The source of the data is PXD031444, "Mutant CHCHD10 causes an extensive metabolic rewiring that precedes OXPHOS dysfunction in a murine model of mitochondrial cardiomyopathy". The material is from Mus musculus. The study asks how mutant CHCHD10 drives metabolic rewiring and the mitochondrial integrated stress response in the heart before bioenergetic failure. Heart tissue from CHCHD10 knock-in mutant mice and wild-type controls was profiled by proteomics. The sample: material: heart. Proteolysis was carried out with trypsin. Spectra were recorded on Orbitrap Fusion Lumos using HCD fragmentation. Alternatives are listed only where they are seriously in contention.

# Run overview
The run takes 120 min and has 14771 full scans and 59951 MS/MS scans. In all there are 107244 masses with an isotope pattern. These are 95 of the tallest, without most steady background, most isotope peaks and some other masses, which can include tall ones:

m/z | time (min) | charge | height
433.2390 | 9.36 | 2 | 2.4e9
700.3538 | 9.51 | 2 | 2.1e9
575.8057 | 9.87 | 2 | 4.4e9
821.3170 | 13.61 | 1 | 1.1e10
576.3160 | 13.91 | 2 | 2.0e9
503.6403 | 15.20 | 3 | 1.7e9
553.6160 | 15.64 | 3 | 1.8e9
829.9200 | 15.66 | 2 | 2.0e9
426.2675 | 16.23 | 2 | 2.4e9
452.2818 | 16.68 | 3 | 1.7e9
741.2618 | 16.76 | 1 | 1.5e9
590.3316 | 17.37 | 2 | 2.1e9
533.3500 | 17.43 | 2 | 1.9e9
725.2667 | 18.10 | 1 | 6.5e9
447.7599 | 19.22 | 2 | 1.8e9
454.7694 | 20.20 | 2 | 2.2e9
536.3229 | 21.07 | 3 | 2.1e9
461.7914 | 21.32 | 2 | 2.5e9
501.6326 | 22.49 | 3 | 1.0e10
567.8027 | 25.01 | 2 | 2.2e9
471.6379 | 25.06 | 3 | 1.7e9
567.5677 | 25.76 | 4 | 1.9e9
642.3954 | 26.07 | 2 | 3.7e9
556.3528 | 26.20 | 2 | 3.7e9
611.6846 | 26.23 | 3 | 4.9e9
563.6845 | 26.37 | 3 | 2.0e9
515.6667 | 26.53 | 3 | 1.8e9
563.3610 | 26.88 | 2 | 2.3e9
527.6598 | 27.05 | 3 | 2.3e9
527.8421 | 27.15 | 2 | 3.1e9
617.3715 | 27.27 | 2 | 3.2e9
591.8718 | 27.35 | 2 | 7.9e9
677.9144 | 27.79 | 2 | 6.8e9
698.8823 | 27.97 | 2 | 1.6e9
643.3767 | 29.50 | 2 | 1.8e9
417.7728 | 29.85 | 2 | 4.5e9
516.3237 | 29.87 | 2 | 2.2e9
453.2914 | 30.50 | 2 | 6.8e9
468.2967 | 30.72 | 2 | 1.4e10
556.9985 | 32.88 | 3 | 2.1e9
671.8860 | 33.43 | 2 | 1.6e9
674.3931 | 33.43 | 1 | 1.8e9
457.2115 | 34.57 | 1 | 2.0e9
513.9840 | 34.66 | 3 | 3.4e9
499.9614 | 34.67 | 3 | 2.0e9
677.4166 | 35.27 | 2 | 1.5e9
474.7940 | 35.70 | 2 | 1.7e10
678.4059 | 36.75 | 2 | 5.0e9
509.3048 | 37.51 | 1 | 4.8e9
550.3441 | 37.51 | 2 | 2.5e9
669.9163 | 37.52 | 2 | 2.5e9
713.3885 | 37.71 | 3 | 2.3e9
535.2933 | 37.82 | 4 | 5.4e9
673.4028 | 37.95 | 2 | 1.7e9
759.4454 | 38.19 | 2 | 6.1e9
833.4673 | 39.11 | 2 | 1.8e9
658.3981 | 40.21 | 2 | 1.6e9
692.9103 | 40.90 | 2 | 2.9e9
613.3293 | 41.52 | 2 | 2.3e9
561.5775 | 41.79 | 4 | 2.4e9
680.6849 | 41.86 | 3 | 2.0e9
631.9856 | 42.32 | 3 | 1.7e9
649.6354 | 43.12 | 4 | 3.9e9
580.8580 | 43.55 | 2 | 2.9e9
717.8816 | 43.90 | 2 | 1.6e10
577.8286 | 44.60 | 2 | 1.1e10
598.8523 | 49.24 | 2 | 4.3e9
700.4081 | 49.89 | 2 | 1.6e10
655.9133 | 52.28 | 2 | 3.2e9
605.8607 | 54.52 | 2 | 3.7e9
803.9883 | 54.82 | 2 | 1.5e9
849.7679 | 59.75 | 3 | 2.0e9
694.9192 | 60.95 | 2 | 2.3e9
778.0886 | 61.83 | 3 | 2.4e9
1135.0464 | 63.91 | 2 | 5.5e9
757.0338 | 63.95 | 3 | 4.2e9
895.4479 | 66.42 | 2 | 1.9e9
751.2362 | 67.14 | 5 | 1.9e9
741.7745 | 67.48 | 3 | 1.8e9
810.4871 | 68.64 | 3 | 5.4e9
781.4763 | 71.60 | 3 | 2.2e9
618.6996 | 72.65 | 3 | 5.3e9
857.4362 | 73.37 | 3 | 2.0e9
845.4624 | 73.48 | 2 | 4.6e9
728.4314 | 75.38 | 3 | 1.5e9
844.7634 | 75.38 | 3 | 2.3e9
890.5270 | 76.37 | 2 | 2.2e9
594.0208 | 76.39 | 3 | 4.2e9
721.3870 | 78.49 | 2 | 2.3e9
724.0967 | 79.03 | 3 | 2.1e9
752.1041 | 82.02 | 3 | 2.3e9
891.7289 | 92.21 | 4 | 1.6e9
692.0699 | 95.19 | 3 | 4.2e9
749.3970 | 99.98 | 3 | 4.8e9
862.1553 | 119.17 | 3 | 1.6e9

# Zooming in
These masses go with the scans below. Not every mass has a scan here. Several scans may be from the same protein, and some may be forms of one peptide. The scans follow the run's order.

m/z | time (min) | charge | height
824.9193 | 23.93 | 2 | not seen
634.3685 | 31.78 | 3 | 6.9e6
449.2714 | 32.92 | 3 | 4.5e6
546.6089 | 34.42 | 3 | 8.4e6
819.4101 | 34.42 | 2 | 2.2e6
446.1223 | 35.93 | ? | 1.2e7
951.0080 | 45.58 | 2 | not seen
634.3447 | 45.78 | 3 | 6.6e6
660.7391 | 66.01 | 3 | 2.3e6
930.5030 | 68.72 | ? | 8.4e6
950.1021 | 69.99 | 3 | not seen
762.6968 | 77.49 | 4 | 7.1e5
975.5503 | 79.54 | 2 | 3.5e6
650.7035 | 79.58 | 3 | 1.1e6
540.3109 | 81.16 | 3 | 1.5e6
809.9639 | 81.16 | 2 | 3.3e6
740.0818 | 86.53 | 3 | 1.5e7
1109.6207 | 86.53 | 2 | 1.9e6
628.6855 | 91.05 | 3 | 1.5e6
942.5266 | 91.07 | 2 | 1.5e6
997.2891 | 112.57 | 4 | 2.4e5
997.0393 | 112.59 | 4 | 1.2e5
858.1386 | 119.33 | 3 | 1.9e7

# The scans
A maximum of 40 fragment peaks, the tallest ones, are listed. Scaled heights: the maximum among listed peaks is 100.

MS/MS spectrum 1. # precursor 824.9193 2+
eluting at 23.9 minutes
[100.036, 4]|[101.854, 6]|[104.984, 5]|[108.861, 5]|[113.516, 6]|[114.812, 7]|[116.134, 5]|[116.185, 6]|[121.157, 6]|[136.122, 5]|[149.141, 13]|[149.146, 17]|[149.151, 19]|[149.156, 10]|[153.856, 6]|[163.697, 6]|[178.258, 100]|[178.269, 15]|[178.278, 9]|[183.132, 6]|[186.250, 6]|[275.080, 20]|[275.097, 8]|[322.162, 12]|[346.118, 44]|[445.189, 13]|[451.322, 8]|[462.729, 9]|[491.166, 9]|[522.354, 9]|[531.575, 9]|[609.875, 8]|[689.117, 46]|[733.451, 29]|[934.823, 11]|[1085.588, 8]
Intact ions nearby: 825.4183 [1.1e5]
Explained peaks: [(451.322, "y1 +K[TMTpro]"), (522.354, "y2 +A"), (733.451, "y4 +PN"), (275.080, "b2 +C[Carbamidomethyl]N"), (346.118, "b3 +A"), (445.189, "b4 +V")]
Match: C[Carbamidomethyl]NAVINEDPNAK[TMTpro] [99%]
Protein: Kinesin-like protein KIF1B (Kif1b, Q60575)

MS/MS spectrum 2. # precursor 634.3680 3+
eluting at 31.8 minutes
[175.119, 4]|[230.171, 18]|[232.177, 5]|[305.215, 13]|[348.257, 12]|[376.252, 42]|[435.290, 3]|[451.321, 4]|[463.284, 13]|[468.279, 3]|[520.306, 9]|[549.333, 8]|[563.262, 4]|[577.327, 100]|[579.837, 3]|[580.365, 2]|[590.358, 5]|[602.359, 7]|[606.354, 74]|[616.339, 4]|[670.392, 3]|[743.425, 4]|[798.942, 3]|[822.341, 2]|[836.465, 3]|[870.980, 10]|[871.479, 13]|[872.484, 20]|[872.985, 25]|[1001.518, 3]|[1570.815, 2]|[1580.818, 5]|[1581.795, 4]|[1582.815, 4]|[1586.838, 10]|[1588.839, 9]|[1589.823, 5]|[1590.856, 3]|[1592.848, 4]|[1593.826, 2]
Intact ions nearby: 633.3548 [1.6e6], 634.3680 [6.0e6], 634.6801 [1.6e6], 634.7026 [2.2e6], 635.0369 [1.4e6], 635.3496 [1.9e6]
Explained peaks: [(451.321, "y1 +K[TMTpro]"), (580.365, "y2 +E"), (743.425, "y3 +Y"), (1001.518, "y5 +EE"), (468.279, "b1 +[TMTpro]-Y"), (579.837, "b4^2 +K[TMTpro]EE"), (305.215, "intact tag")]
Match: [TMTpro]-YK[TMTpro]EEYEK[TMTpro] [90%]
Protein: Nebulin-related-anchoring protein (Nrap, Q80XB4)

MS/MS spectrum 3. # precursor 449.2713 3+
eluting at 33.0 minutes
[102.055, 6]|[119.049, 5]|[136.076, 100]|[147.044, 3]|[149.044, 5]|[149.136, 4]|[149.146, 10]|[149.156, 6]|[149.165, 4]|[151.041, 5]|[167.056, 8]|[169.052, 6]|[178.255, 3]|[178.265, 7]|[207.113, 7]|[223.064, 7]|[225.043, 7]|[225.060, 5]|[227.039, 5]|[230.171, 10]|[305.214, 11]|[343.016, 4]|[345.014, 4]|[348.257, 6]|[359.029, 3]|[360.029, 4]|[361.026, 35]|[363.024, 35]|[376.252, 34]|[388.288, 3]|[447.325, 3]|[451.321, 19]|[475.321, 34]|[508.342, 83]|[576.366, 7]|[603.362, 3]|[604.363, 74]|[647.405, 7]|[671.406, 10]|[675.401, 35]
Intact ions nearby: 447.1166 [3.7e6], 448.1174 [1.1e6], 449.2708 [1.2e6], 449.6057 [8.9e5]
Explained peaks: [(451.321, "y1 +K[TMTpro]"), (508.342, "y2 +G"), (671.406, "y3 +Y"), (376.252, "b1 +[TMTpro]-A"), (475.321, "b2 +V"), (604.363, "b3 +E"), (675.401, "b4 +A"), (348.257, "a1"), (447.325, "a2"), (576.366, "a3"), (647.405, "a4"), (102.055, "imm(E)"), (136.076, "imm(Y)"), (305.214, "intact tag")]
Match: [TMTpro]-AVEAYGK[TMTpro] [99%]
Protein: Delta-sarcoglycan (Sgcd, P82347)

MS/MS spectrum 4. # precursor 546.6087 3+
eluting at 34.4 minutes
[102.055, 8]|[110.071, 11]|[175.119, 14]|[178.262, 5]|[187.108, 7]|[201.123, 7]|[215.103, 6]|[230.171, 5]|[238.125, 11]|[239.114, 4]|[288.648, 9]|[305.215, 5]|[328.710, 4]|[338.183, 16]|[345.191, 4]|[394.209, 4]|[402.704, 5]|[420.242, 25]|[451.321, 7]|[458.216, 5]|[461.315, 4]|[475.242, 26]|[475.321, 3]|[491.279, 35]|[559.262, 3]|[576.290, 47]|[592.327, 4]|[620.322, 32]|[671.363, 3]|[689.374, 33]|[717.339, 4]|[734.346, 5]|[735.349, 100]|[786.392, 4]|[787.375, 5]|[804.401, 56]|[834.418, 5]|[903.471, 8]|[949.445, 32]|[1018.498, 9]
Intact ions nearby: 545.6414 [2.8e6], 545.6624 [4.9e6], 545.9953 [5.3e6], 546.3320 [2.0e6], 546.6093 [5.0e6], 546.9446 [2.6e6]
Explained peaks: [(175.119, "y1 +R"), (338.183, "y2 +Y"), (475.242, "y3 +H"), (238.125, "y3^2"), (576.290, "y4 +T"), (288.648, "y4^2"), (689.374, "y5 +L"), (345.191, "y5^2"), (804.401, "y6 +D"), (402.704, "y6^2"), (903.471, "y7 +V"), (1018.498, "y8 +D"), (420.242, "b1 +[TMTpro]-D"), (491.279, "b2 +A"), (620.322, "b3 +E"), (735.349, "b4 +D"), (834.418, "b5 +V"), (949.445, "b6 +D"), (458.216, "y3-NH3"), (559.262, "y4-NH3"), (671.363, "y5-H2O"), (786.392, "y6-H2O"), (787.375, "y6-NH3"), (717.339, "b4-H2O"), (592.327, "a3"), (187.108, "int(DV-CO)"), (215.103, "int(DV)"), (239.114, "int(TH)"), (102.055, "imm(E)"), (110.071, "imm(H)"), (305.215, "intact tag")]
Match: [TMTpro]-DAEDVDLTHYR [99%]
Protein: Protein phosphatase 1 regulatory subunit 7 (Ppp1r7, Q3UM45)

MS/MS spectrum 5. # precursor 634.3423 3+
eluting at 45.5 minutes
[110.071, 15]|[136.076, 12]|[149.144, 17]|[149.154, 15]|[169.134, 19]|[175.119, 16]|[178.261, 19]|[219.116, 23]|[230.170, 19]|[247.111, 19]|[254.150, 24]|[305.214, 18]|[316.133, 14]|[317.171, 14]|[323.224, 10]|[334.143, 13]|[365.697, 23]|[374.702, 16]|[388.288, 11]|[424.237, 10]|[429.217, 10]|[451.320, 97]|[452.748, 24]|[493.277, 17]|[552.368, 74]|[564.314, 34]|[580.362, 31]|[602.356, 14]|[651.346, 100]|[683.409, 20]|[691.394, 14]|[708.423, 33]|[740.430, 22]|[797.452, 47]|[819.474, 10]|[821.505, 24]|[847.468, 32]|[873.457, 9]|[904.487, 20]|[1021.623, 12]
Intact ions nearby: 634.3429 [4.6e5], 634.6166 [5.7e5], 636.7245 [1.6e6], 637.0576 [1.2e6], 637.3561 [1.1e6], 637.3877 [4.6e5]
Explained peaks: [(451.320, "y1 +K[TMTpro]"), (552.368, "y2 +T"), (683.409, "y3 +M"), (740.430, "y4 +G"), (797.452, "y5 +G"), (493.277, "b2 +[TMTpro]-GM"), (564.314, "b3 +A"), (651.346, "b4 +S"), (847.468, "b6 +PV"), (904.487, "b7 +G"), (819.474, "a6"), (254.150, "int(PVG)"), (305.214, "intact tag")]
Match: [TMTpro]-GMASPVGAEGGMTK[TMTpro] [99%]
Protein: Nebulin-related-anchoring protein (Nrap, Q80XB4)

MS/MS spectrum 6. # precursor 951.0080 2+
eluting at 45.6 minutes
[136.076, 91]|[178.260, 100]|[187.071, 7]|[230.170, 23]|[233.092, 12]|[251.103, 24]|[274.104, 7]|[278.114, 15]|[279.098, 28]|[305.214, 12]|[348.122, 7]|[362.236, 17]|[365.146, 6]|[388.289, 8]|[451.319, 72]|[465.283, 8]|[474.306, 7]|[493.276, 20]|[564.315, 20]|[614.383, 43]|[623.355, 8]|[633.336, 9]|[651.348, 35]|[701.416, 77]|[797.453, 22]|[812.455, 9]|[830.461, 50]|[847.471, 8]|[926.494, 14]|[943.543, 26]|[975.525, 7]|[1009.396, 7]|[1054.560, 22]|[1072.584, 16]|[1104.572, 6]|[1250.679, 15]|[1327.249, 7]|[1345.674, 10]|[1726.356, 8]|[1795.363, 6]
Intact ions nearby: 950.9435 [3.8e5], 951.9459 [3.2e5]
Same neutral mass as scan 5, at another charge and at about the same time. Shared peaks include scan 5's b2, b3, b4, b6, y1 and y5.
Explained peaks: [(451.319, "y1 +K[TMTpro]"), (797.453, "y5"), (926.494, "y6 +E"), (1054.560, "y8 +GA"), (1250.679, "y10 +PV"), (362.236, "b1 +[TMTpro]-G"), (493.276, "b2 +M"), (564.315, "b3 +A"), (651.348, "b4 +S"), (847.471, "b6 +PV"), (975.525, "b8 +GA"), (1104.572, "b9 +E"), (633.336, "b4-H2O"), (465.283, "a2"), (623.355, "a4"), (305.214, "intact tag")]
Match: [TMTpro]-GMASPVGAEGGMTK[TMTpro] [99%]
Protein: Nebulin-related-anchoring protein (Nrap, Q80XB4)

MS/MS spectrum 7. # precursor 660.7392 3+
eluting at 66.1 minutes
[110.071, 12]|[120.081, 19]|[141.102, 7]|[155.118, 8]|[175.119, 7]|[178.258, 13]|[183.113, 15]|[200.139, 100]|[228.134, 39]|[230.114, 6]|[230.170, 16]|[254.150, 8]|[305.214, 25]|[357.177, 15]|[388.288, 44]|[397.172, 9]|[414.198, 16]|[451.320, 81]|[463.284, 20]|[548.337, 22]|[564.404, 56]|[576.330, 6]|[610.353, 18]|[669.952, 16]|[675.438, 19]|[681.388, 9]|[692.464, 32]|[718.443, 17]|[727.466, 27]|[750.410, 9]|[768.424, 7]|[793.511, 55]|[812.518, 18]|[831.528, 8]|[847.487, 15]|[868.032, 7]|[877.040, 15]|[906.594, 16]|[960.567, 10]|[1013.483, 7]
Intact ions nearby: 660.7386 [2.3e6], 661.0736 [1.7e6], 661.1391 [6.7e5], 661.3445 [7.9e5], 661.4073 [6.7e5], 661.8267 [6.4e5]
Explained peaks: [(451.320, "y1 +K[TMTpro]"), (564.404, "y2 +L"), (692.464, "y3 +Q"), (793.511, "y4 +T"), (906.594, "y5 +L"), (669.952, "y6^2 +K[TMTpro]"), (727.466, "y7^2 +D"), (812.518, "y9^2 +GI"), (877.040, "y10^2 +E"), (228.134, "b2 +NI"), (357.177, "b3 +E"), (414.198, "b4 +G"), (675.438, "y3-NH3"), (868.032, "y10-H2O^2"), (397.172, "b4-NH3"), (200.139, "a2"), (230.114, "int(TQ)"), (548.337, "int(DK[TMTpro])"), (718.443, "int(GIDK[TMTpro])"), (305.214, "intact tag")]
Match: NIEGIDK[TMTpro]LTQLK[TMTpro] [99%]
Protein: Protein phosphatase 1 regulatory subunit 7 (Ppp1r7, Q3UM45)

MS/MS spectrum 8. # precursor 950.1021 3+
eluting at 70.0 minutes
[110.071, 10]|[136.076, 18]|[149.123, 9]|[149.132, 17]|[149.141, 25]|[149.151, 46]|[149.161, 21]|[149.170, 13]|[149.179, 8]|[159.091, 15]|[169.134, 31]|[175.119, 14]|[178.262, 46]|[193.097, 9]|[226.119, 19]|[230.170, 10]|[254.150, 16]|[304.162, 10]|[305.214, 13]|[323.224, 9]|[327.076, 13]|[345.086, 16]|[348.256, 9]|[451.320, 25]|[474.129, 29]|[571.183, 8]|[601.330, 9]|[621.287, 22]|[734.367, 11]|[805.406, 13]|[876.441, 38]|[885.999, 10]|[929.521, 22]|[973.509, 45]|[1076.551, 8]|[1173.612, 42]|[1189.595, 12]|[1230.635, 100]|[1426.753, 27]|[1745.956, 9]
Explained peaks: nothing assigned
Match: none found

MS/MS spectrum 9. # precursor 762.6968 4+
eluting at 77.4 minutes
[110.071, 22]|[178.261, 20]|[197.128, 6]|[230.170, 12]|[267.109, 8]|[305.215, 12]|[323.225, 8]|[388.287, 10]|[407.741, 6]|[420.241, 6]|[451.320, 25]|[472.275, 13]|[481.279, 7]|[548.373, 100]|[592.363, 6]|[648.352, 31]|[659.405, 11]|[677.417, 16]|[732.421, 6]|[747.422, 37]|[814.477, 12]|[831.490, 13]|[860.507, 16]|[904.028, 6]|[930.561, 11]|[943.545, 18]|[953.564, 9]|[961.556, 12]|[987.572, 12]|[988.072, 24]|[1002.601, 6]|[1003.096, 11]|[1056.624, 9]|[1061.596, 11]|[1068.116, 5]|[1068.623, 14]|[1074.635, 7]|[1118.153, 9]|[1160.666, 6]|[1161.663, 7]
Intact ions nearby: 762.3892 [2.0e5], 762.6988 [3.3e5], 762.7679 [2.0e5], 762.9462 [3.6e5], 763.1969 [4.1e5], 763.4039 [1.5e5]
Explained peaks: [(451.320, "y1 +K[TMTpro]"), (548.373, "y2 +P"), (677.417, "y3 +E"), (814.477, "y4 +H"), (407.741, "y4^2"), (987.572, "y12^2"), (420.241, "b1 +[TMTpro]-D"), (648.352, "b3 +LD"), (747.422, "b4 +V"), (860.507, "b5 +I"), (961.556, "b6 +T"), (1074.635, "b7 +I"), (1002.601, "b13^2"), (1068.116, "b14^2 +M"), (659.405, "y3-H2O"), (943.545, "b6-H2O"), (1056.624, "b7-H2O"), (267.109, "int(HE)"), (732.421, "int(PSK[TMTpro]D)"), (831.490, "int(PSK[TMTpro]DV)"), (930.561, "int(PSK[TMTpro]DVV)"), (110.071, "imm(H)"), (305.215, "intact tag"), (988.072, "y12^2+i"), (1003.096, "b13^2+i")]
Match: [TMTpro]-DLDVITIPSK[TMTpro]DVVMVHEPK[TMTpro] [99%]
Protein: Kinesin-like protein KIF2A (Kif2a, P28740)

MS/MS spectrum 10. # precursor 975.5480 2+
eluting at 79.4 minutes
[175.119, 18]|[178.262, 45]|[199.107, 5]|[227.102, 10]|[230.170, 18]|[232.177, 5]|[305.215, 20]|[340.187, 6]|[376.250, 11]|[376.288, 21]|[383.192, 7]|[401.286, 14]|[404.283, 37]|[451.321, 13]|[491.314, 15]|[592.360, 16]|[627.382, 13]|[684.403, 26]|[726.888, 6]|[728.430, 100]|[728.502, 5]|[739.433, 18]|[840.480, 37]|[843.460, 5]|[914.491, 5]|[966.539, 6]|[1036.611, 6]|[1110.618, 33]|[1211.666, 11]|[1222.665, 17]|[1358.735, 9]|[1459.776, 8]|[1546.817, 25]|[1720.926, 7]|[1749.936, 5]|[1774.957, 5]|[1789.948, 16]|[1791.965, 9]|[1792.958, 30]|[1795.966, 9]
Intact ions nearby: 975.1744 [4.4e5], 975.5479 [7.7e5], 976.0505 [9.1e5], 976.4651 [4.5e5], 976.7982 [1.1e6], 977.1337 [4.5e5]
Explained peaks: [(175.119, "y1 +R"), (401.286, "y3 +LL"), (627.382, "y5 +PE"), (728.430, "y6 +T"), (843.460, "y7 +D"), (914.491, "y8 +A"), (1110.618, "y10 +PV"), (1211.666, "y11 +T"), (1358.735, "y12 +F"), (1459.776, "y13 +T"), (1546.817, "y14 +S"), (404.283, "b1 +[TMTpro]-V"), (491.314, "b2 +S"), (592.360, "b3 +T"), (739.433, "b4 +F"), (840.480, "b5 +T"), (1036.611, "b7 +PV"), (1222.665, "b9 +AD"), (376.288, "a1"), (966.539, "prec-H2O^2"), (199.107, "int(TP)"), (227.102, "int(PE)"), (340.187, "int(PEL)"), (383.192, "int(PVAD)"), (305.215, "intact tag")]
Match: [TMTpro]-VSTFTPVADTPELLR [99%]
Protein: Nebulin-related-anchoring protein (Nrap, Q80XB4)

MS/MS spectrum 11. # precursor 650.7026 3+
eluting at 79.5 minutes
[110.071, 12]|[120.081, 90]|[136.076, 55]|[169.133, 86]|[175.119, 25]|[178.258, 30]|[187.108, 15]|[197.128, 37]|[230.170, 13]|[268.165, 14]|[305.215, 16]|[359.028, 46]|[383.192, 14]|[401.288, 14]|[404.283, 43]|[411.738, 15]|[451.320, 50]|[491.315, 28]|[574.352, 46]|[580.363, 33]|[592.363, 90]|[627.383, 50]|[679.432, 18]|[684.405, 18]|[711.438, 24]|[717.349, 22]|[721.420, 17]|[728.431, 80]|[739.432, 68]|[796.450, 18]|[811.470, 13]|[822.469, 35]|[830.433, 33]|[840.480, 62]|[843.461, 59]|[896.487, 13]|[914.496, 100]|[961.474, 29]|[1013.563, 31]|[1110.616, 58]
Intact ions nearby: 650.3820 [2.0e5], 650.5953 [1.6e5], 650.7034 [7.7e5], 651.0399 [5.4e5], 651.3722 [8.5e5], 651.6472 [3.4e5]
Same neutral mass as scan 10, in a different charge state and at about the same time. Recurring here: that scan's b5, y1, y3, y5, y6, y7, y8 and y10.
Explained peaks: [(175.119, "y1 +R"), (401.288, "y3 +LL"), (627.383, "y5 +PE"), (728.431, "y6 +T"), (843.461, "y7 +D"), (914.496, "y8 +A"), (1013.563, "y9 +V"), (1110.616, "y10 +P"), (404.283, "b1 +[TMTpro]-V"), (491.315, "b2 +S"), (592.363, "b3 +T"), (739.432, "b4 +F"), (840.480, "b5 +T"), (896.487, "y8-H2O"), (574.352, "b3-H2O"), (721.420, "b4-H2O"), (822.469, "b5-H2O"), (711.438, "a4"), (169.133, "int(PV-CO)"), (197.128, "int(PV)"), (268.165, "int(PVA)"), (383.192, "int(PVAD)"), (120.081, "imm(F)"), (305.215, "intact tag")]
Match: [TMTpro]-VSTFTPVADTPELLR [99%]
Protein: Nebulin-related-anchoring protein (Nrap, Q80XB4)

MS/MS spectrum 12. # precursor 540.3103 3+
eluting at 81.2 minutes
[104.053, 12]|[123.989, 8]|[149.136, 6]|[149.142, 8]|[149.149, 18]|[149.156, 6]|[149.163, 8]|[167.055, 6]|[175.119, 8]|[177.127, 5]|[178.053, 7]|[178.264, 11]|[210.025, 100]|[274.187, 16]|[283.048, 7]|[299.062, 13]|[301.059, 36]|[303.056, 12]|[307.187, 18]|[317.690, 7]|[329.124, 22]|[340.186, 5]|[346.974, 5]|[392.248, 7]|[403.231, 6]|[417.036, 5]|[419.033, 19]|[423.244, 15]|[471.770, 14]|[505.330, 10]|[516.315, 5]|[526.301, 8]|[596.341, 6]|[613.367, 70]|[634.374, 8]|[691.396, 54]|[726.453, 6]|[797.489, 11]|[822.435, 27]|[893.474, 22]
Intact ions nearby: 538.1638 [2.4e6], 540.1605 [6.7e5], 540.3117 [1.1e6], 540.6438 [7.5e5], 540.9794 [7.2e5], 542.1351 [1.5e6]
Explained peaks: [(175.119, "y1 +R"), (274.187, "y2 +V"), (403.231, "y3 +E"), (516.315, "y4 +L"), (613.367, "y5 +P"), (307.187, "y5^2"), (726.453, "y6 +L"), (797.489, "y7 +A"), (392.248, "b1 +[TMTpro]-S"), (505.330, "b2 +L"), (634.374, "b3 +E"), (691.396, "b4 +G"), (822.435, "b5 +M"), (893.474, "b6 +A"), (596.341, "y5-NH3"), (340.186, "int(PLE)"), (104.053, "imm(M)")]
Match: [TMTpro]-SLEGMALPLEVR [99%]
Protein: Disco interacting protein 2 homolog C (Dip2c, E9PWR4)

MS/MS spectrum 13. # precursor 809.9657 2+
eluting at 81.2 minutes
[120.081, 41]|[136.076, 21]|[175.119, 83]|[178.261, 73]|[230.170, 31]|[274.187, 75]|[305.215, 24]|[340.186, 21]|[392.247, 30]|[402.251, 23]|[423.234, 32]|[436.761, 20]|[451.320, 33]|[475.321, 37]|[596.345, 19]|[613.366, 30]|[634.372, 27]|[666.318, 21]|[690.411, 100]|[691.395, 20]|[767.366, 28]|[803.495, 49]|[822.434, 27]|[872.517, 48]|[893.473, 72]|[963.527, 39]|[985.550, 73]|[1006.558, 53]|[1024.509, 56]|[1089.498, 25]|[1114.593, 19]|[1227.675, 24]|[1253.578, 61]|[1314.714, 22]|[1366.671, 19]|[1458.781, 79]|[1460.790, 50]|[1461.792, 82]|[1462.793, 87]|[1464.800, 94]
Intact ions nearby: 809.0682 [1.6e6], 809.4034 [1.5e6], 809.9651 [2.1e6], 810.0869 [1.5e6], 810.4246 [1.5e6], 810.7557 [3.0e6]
The same neutral mass as scan 12, at another charge and at about the same time. Shared peaks include that scan's b1, b3, b4, b5, b6, y1, y2 and y5.
Explained peaks: [(175.119, "y1 +R"), (274.187, "y2 +V"), (613.366, "y5 +PLE"), (985.550, "y9"), (1114.593, "y10 +E"), (1227.675, "y11 +L"), (392.247, "b1 +[TMTpro]-S"), (634.372, "b3 +LE"), (691.395, "b4 +G"), (822.434, "b5 +M"), (893.473, "b6 +A"), (1006.558, "b7 +L"), (596.345, "y5-NH3"), (340.186, "int(PLE)"), (305.215, "intact tag")]
Match: [TMTpro]-SLEGMALPLEVR [99%]
Protein: Disco interacting protein 2 homolog C (Dip2c, E9PWR4)
Another precursor seems to contribute: [TMTpro]-GITNLC[Carbamidomethyl]VIGGDGSLTGADTFR, 3+, precursor 810.09. Ions: y3 423.234, b2 475.321, y6 666.318, b4 690.411, y7 767.366, b5 803.495, b6 963.527, y10 1024.509, y13 1253.578

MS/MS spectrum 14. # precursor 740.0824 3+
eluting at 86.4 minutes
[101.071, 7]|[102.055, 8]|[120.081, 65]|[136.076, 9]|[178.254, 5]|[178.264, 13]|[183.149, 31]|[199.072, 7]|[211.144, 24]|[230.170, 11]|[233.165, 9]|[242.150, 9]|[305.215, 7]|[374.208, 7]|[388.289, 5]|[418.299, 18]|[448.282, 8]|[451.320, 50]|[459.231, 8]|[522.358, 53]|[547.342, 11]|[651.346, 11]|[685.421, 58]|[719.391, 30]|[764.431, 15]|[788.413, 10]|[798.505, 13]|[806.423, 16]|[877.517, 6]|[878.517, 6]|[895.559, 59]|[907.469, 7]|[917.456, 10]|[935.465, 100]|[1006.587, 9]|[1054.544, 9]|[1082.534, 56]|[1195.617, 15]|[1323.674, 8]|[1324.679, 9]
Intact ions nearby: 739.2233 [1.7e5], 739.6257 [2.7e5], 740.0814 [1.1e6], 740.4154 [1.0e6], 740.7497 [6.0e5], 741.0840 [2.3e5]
Explained peaks: [(451.320, "y1 +K[TMTpro]"), (522.358, "y2 +A"), (685.421, "y3 +Y"), (798.505, "y4 +L"), (895.559, "y5 +P"), (448.282, "y5^2"), (418.299, "b1 +[TMTpro]-L"), (547.342, "b2 +E"), (719.391, "b4 +GD"), (806.423, "b5 +S"), (935.465, "b6 +E"), (1082.534, "b7 +F"), (1195.617, "b8 +L"), (1323.674, "b9 +Q"), (1006.587, "y6-NH3"), (788.413, "b5-H2O"), (917.456, "b6-H2O"), (907.469, "a6"), (1054.544, "a7"), (183.149, "int(PL-CO)"), (211.144, "int(PL)"), (242.150, "int(LQ)"), (374.208, "int(PLY)"), (101.071, "imm(Q)"), (102.055, "imm(E)"), (120.081, "imm(F)"), (136.076, "imm(Y)"), (305.215, "intact tag"), (1324.679, "b9+i")]
Match: [TMTpro]-LEGDSEFLQPLYAK[TMTpro] [99%]
Protein: Delta-sarcoglycan (Sgcd, P82347)

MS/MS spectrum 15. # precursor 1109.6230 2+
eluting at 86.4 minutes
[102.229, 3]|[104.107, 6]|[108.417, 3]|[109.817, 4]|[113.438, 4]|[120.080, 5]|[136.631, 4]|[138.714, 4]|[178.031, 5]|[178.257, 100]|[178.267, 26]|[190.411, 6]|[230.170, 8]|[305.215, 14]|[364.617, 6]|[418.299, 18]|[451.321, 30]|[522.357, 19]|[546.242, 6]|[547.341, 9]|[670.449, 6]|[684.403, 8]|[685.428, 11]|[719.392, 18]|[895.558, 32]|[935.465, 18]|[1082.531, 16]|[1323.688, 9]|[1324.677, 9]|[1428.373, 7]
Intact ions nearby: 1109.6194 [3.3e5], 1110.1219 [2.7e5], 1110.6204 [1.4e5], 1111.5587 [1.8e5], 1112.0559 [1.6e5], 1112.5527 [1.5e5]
The same neutral mass as scan 14, at another charge and at about the same time. Recurring here: that scan's b4, b6, b7, b9, y1, y2, y3 and y5.
Explained peaks: [(451.321, "y1 +K[TMTpro]"), (522.357, "y2 +A"), (685.428, "y3 +Y"), (895.558, "y5 +PL"), (418.299, "b1 +[TMTpro]-L"), (547.341, "b2 +E"), (719.392, "b4 +GD"), (935.465, "b6 +SE"), (1082.531, "b7 +F"), (1323.688, "b9 +LQ"), (120.080, "imm(F)"), (305.215, "intact tag")]
Match: [TMTpro]-LEGDSEFLQPLYAK[TMTpro] [99%]
Protein: Delta-sarcoglycan (Sgcd, P82347)

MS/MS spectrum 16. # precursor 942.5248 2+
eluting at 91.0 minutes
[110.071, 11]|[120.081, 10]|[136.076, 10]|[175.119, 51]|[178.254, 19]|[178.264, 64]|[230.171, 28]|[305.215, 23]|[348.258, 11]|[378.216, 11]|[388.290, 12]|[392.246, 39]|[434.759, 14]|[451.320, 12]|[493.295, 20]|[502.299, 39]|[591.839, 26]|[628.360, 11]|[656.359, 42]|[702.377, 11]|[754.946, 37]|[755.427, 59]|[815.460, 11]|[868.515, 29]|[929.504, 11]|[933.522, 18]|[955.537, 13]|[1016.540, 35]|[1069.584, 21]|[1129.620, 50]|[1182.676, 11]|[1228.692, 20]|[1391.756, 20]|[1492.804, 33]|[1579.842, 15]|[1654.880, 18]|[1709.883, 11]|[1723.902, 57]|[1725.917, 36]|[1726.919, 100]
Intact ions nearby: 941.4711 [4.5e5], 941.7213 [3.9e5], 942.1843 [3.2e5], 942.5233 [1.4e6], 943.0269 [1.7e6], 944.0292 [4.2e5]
Explained peaks: [(175.119, "y1 +R"), (502.299, "y4 +VVE"), (702.377, "y6 +AE"), (815.460, "y7 +L"), (929.504, "y8 +N"), (1016.540, "y9 +S"), (1129.620, "y10 +L"), (1228.692, "y11 +V"), (1391.756, "y12 +Y"), (1492.804, "y13 +T"), (392.246, "b1 +[TMTpro]-S"), (493.295, "b2 +T"), (656.359, "b3 +Y"), (755.427, "b4 +V"), (868.515, "b5 +L"), (955.537, "b6 +S"), (1069.584, "b7 +N"), (1182.676, "b8 +L"), (628.360, "a3"), (933.522, "prec-H2O^2"), (136.076, "imm(Y)"), (305.215, "intact tag")]
Match: [TMTpro]-STYVLSNLAEVVER [99%]
Protein: F-box only protein 22 (Fbxo22, Q78JE5)

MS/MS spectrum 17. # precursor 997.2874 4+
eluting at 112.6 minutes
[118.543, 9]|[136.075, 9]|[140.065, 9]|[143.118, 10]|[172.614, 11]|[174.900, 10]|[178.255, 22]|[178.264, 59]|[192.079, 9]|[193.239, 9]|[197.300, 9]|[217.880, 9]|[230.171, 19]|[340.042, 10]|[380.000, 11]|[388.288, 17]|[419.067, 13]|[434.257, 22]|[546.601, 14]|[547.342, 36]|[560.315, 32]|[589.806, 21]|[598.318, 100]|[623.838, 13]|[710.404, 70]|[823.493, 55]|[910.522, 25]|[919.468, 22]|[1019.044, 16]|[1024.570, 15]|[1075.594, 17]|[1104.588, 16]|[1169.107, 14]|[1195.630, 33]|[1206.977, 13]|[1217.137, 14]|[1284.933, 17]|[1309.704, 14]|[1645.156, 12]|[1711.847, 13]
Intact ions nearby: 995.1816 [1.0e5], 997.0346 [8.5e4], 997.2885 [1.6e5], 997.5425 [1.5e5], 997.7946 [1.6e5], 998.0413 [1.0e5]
Explained peaks: [(560.315, "y5"), (919.468, "y8 +MLD"), (1019.044, "y15^2"), (1075.594, "y16^2 +L"), (434.257, "b1 +[TMTpro]-E"), (547.342, "b2 +L"), (710.404, "b3 +Y"), (823.493, "b4 +L"), (910.522, "b5 +S"), (1024.570, "b6 +N"), (1195.630, "b8 +NG"), (136.075, "imm(Y)")]
Match: [TMTpro]-ELYLSNNGIEVIEGLENNNK[TMTpro]LTMLDIASNR isolated at M+1 [45%]; or [TMTpro]-ELYLSNNGIEVIEGLENNN[Deamidated]K[TMTpro]LTMLDIASNR [15%]; or [TMTpro]-ELYLSNNGIEVIEGLENN[Deamidated]NK[TMTpro]LTMLDIASNR [15%]; or [TMTpro]-ELYLSNNGIEVIEGLEN[Deamidated]NNK[TMTpro]LTMLDIASNR [15%]
The 1 Da shift has two readings: isotope or deamidation.
Protein: Protein phosphatase 1 regulatory subunit 7 (Ppp1r7, Q3UM45)

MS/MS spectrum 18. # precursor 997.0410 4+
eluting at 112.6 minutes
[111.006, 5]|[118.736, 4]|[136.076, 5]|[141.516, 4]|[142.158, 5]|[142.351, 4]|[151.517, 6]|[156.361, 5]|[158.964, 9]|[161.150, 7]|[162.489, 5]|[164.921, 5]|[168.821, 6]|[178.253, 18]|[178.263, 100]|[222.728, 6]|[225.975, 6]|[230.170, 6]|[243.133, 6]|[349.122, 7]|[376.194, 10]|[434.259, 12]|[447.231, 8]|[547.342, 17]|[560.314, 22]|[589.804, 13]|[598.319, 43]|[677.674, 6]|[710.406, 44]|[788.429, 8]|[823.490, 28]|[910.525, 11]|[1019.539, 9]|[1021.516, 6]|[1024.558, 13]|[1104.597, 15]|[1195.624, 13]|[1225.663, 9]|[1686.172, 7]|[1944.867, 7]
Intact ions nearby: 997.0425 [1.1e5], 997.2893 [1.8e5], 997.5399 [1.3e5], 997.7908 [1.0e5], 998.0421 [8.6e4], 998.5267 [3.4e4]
Explained peaks: [(376.194, "y3 +SNR"), (447.231, "y4 +A"), (560.314, "y5 +I"), (788.429, "y7 +LD"), (434.259, "b1 +[TMTpro]-E"), (547.342, "b2 +L"), (710.406, "b3 +Y"), (823.490, "b4 +L"), (910.525, "b5 +S"), (1024.558, "b6 +N"), (1195.624, "b8 +NG"), (136.076, "imm(Y)")]
Match: [TMTpro]-ELYLSNNGIEVIEGLENNNK[TMTpro]LTMLDIASNR [90%]
Protein: Protein phosphatase 1 regulatory subunit 7 (Ppp1r7, Q3UM45)

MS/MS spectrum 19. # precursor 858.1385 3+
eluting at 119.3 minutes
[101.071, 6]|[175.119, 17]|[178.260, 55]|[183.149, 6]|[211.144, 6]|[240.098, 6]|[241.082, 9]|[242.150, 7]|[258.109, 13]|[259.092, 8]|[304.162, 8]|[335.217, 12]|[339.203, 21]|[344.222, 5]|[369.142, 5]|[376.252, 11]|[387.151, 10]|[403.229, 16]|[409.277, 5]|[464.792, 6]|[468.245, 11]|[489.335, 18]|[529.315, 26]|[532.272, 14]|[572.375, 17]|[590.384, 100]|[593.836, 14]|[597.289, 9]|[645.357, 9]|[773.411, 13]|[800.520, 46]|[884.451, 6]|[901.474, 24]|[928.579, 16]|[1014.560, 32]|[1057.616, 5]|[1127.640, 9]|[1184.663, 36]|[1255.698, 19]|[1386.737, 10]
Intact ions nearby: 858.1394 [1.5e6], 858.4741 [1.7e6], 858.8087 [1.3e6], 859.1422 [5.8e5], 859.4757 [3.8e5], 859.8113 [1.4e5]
Explained peaks: [(175.119, "y1 +R"), (304.162, "y2 +E"), (403.229, "y3 +V"), (532.272, "y4 +E"), (645.357, "y5 +I"), (773.411, "y6 +Q"), (901.474, "y7 +Q"), (1014.560, "y8 +L"), (1127.640, "y9 +L"), (1184.663, "y10 +G"), (1255.698, "y11 +A"), (1386.737, "y12 +M"), (376.252, "b1 +[TMTpro]-A"), (489.335, "b2 +L"), (590.384, "b3 +T"), (800.520, "b5 +PL"), (928.579, "b6 +Q"), (1057.616, "b7 +E"), (884.451, "y7-NH3"), (572.375, "b3-H2O"), (183.149, "int(PL-CO)"), (211.144, "int(PL)"), (240.098, "int(QE-H2O)"), (241.082, "int(EE-H2O)"), (242.150, "int(LQ)"), (258.109, "int(QE)"), (259.092, "int(EE)"), (339.203, "int(PLQ)"), (369.142, "int(QEE-H2O)"), (387.151, "int(QEE)"), (468.245, "int(PLQE)"), (597.289, "int(PLQEE)"), (101.071, "imm(Q)")]
Match: [TMTpro]-ALTPLQEEMAGLLQQIEVER [99%]
Protein: Large ribosomal subunit protein mL46 (Mrpl46, Q9EQI8)

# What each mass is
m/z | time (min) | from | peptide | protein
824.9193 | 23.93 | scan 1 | C[Carbamidomethyl]NAVINEDPNAK[TMTpro] | Kif1b
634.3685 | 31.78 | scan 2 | [TMTpro]-YK[TMTpro]EEYEK[TMTpro] | Nrap
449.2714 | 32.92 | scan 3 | [TMTpro]-AVEAYGK[TMTpro] | Sgcd
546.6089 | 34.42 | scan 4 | [TMTpro]-DAEDVDLTHYR | Ppp1r7
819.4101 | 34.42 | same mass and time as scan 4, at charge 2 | [TMTpro]-DAEDVDLTHYR | Ppp1r7
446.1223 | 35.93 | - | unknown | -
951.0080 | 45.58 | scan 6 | [TMTpro]-GMASPVGAEGGMTK[TMTpro] | Nrap
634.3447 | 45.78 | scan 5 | [TMTpro]-GMASPVGAEGGMTK[TMTpro] | Nrap
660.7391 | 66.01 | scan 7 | NIEGIDK[TMTpro]LTQLK[TMTpro] | Ppp1r7
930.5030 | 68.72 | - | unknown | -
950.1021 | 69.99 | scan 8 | unknown | -
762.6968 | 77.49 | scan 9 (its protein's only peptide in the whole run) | [TMTpro]-DLDVITIPSK[TMTpro]DVVMVHEPK[TMTpro] | Kif2a (rests on one peptide)
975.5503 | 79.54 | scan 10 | [TMTpro]-VSTFTPVADTPELLR | Nrap
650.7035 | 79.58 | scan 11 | [TMTpro]-VSTFTPVADTPELLR | Nrap
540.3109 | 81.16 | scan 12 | [TMTpro]-SLEGMALPLEVR | Dip2c
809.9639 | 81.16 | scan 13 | [TMTpro]-SLEGMALPLEVR | Dip2c
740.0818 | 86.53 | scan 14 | [TMTpro]-LEGDSEFLQPLYAK[TMTpro] | Sgcd
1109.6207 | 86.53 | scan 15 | [TMTpro]-LEGDSEFLQPLYAK[TMTpro] | Sgcd
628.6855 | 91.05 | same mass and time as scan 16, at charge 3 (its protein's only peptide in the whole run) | [TMTpro]-STYVLSNLAEVVER | Fbxo22 (rests on one peptide)
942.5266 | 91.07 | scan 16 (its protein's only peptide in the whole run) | [TMTpro]-STYVLSNLAEVVER | Fbxo22 (rests on one peptide)
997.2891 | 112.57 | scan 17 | [TMTpro]-ELYLSNNGIEVIEGLENNNK[TMTpro]LTMLDIASNR isolated at M+1 (uncertain) | Ppp1r7
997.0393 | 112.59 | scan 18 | [TMTpro]-ELYLSNNGIEVIEGLENNNK[TMTpro]LTMLDIASNR | Ppp1r7
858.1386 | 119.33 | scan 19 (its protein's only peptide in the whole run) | [TMTpro]-ALTPLQEEMAGLLQQIEVER | Mrpl46 (rests on one peptide)

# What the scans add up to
- Scans 2, 5, 6, 10 and 11: 3 peptides of Nebulin-related-anchoring protein (Nrap, Q80XB4). These scans cover residues 199-213, 272-285 and 580-586 of its 1728 residues.
- Scans 3, 14 and 15: 2 peptides of Delta-sarcoglycan (Sgcd, P82347). These scans cover residues 78-91 and 130-136 of its 289 residues.
- Scans 4, 7, 17 and 18: 3 peptides of Protein phosphatase 1 regulatory subunit 7 (Ppp1r7, Q3UM45). These scans cover residues 78-88, 157-168 and 257-286 of its 361 residues.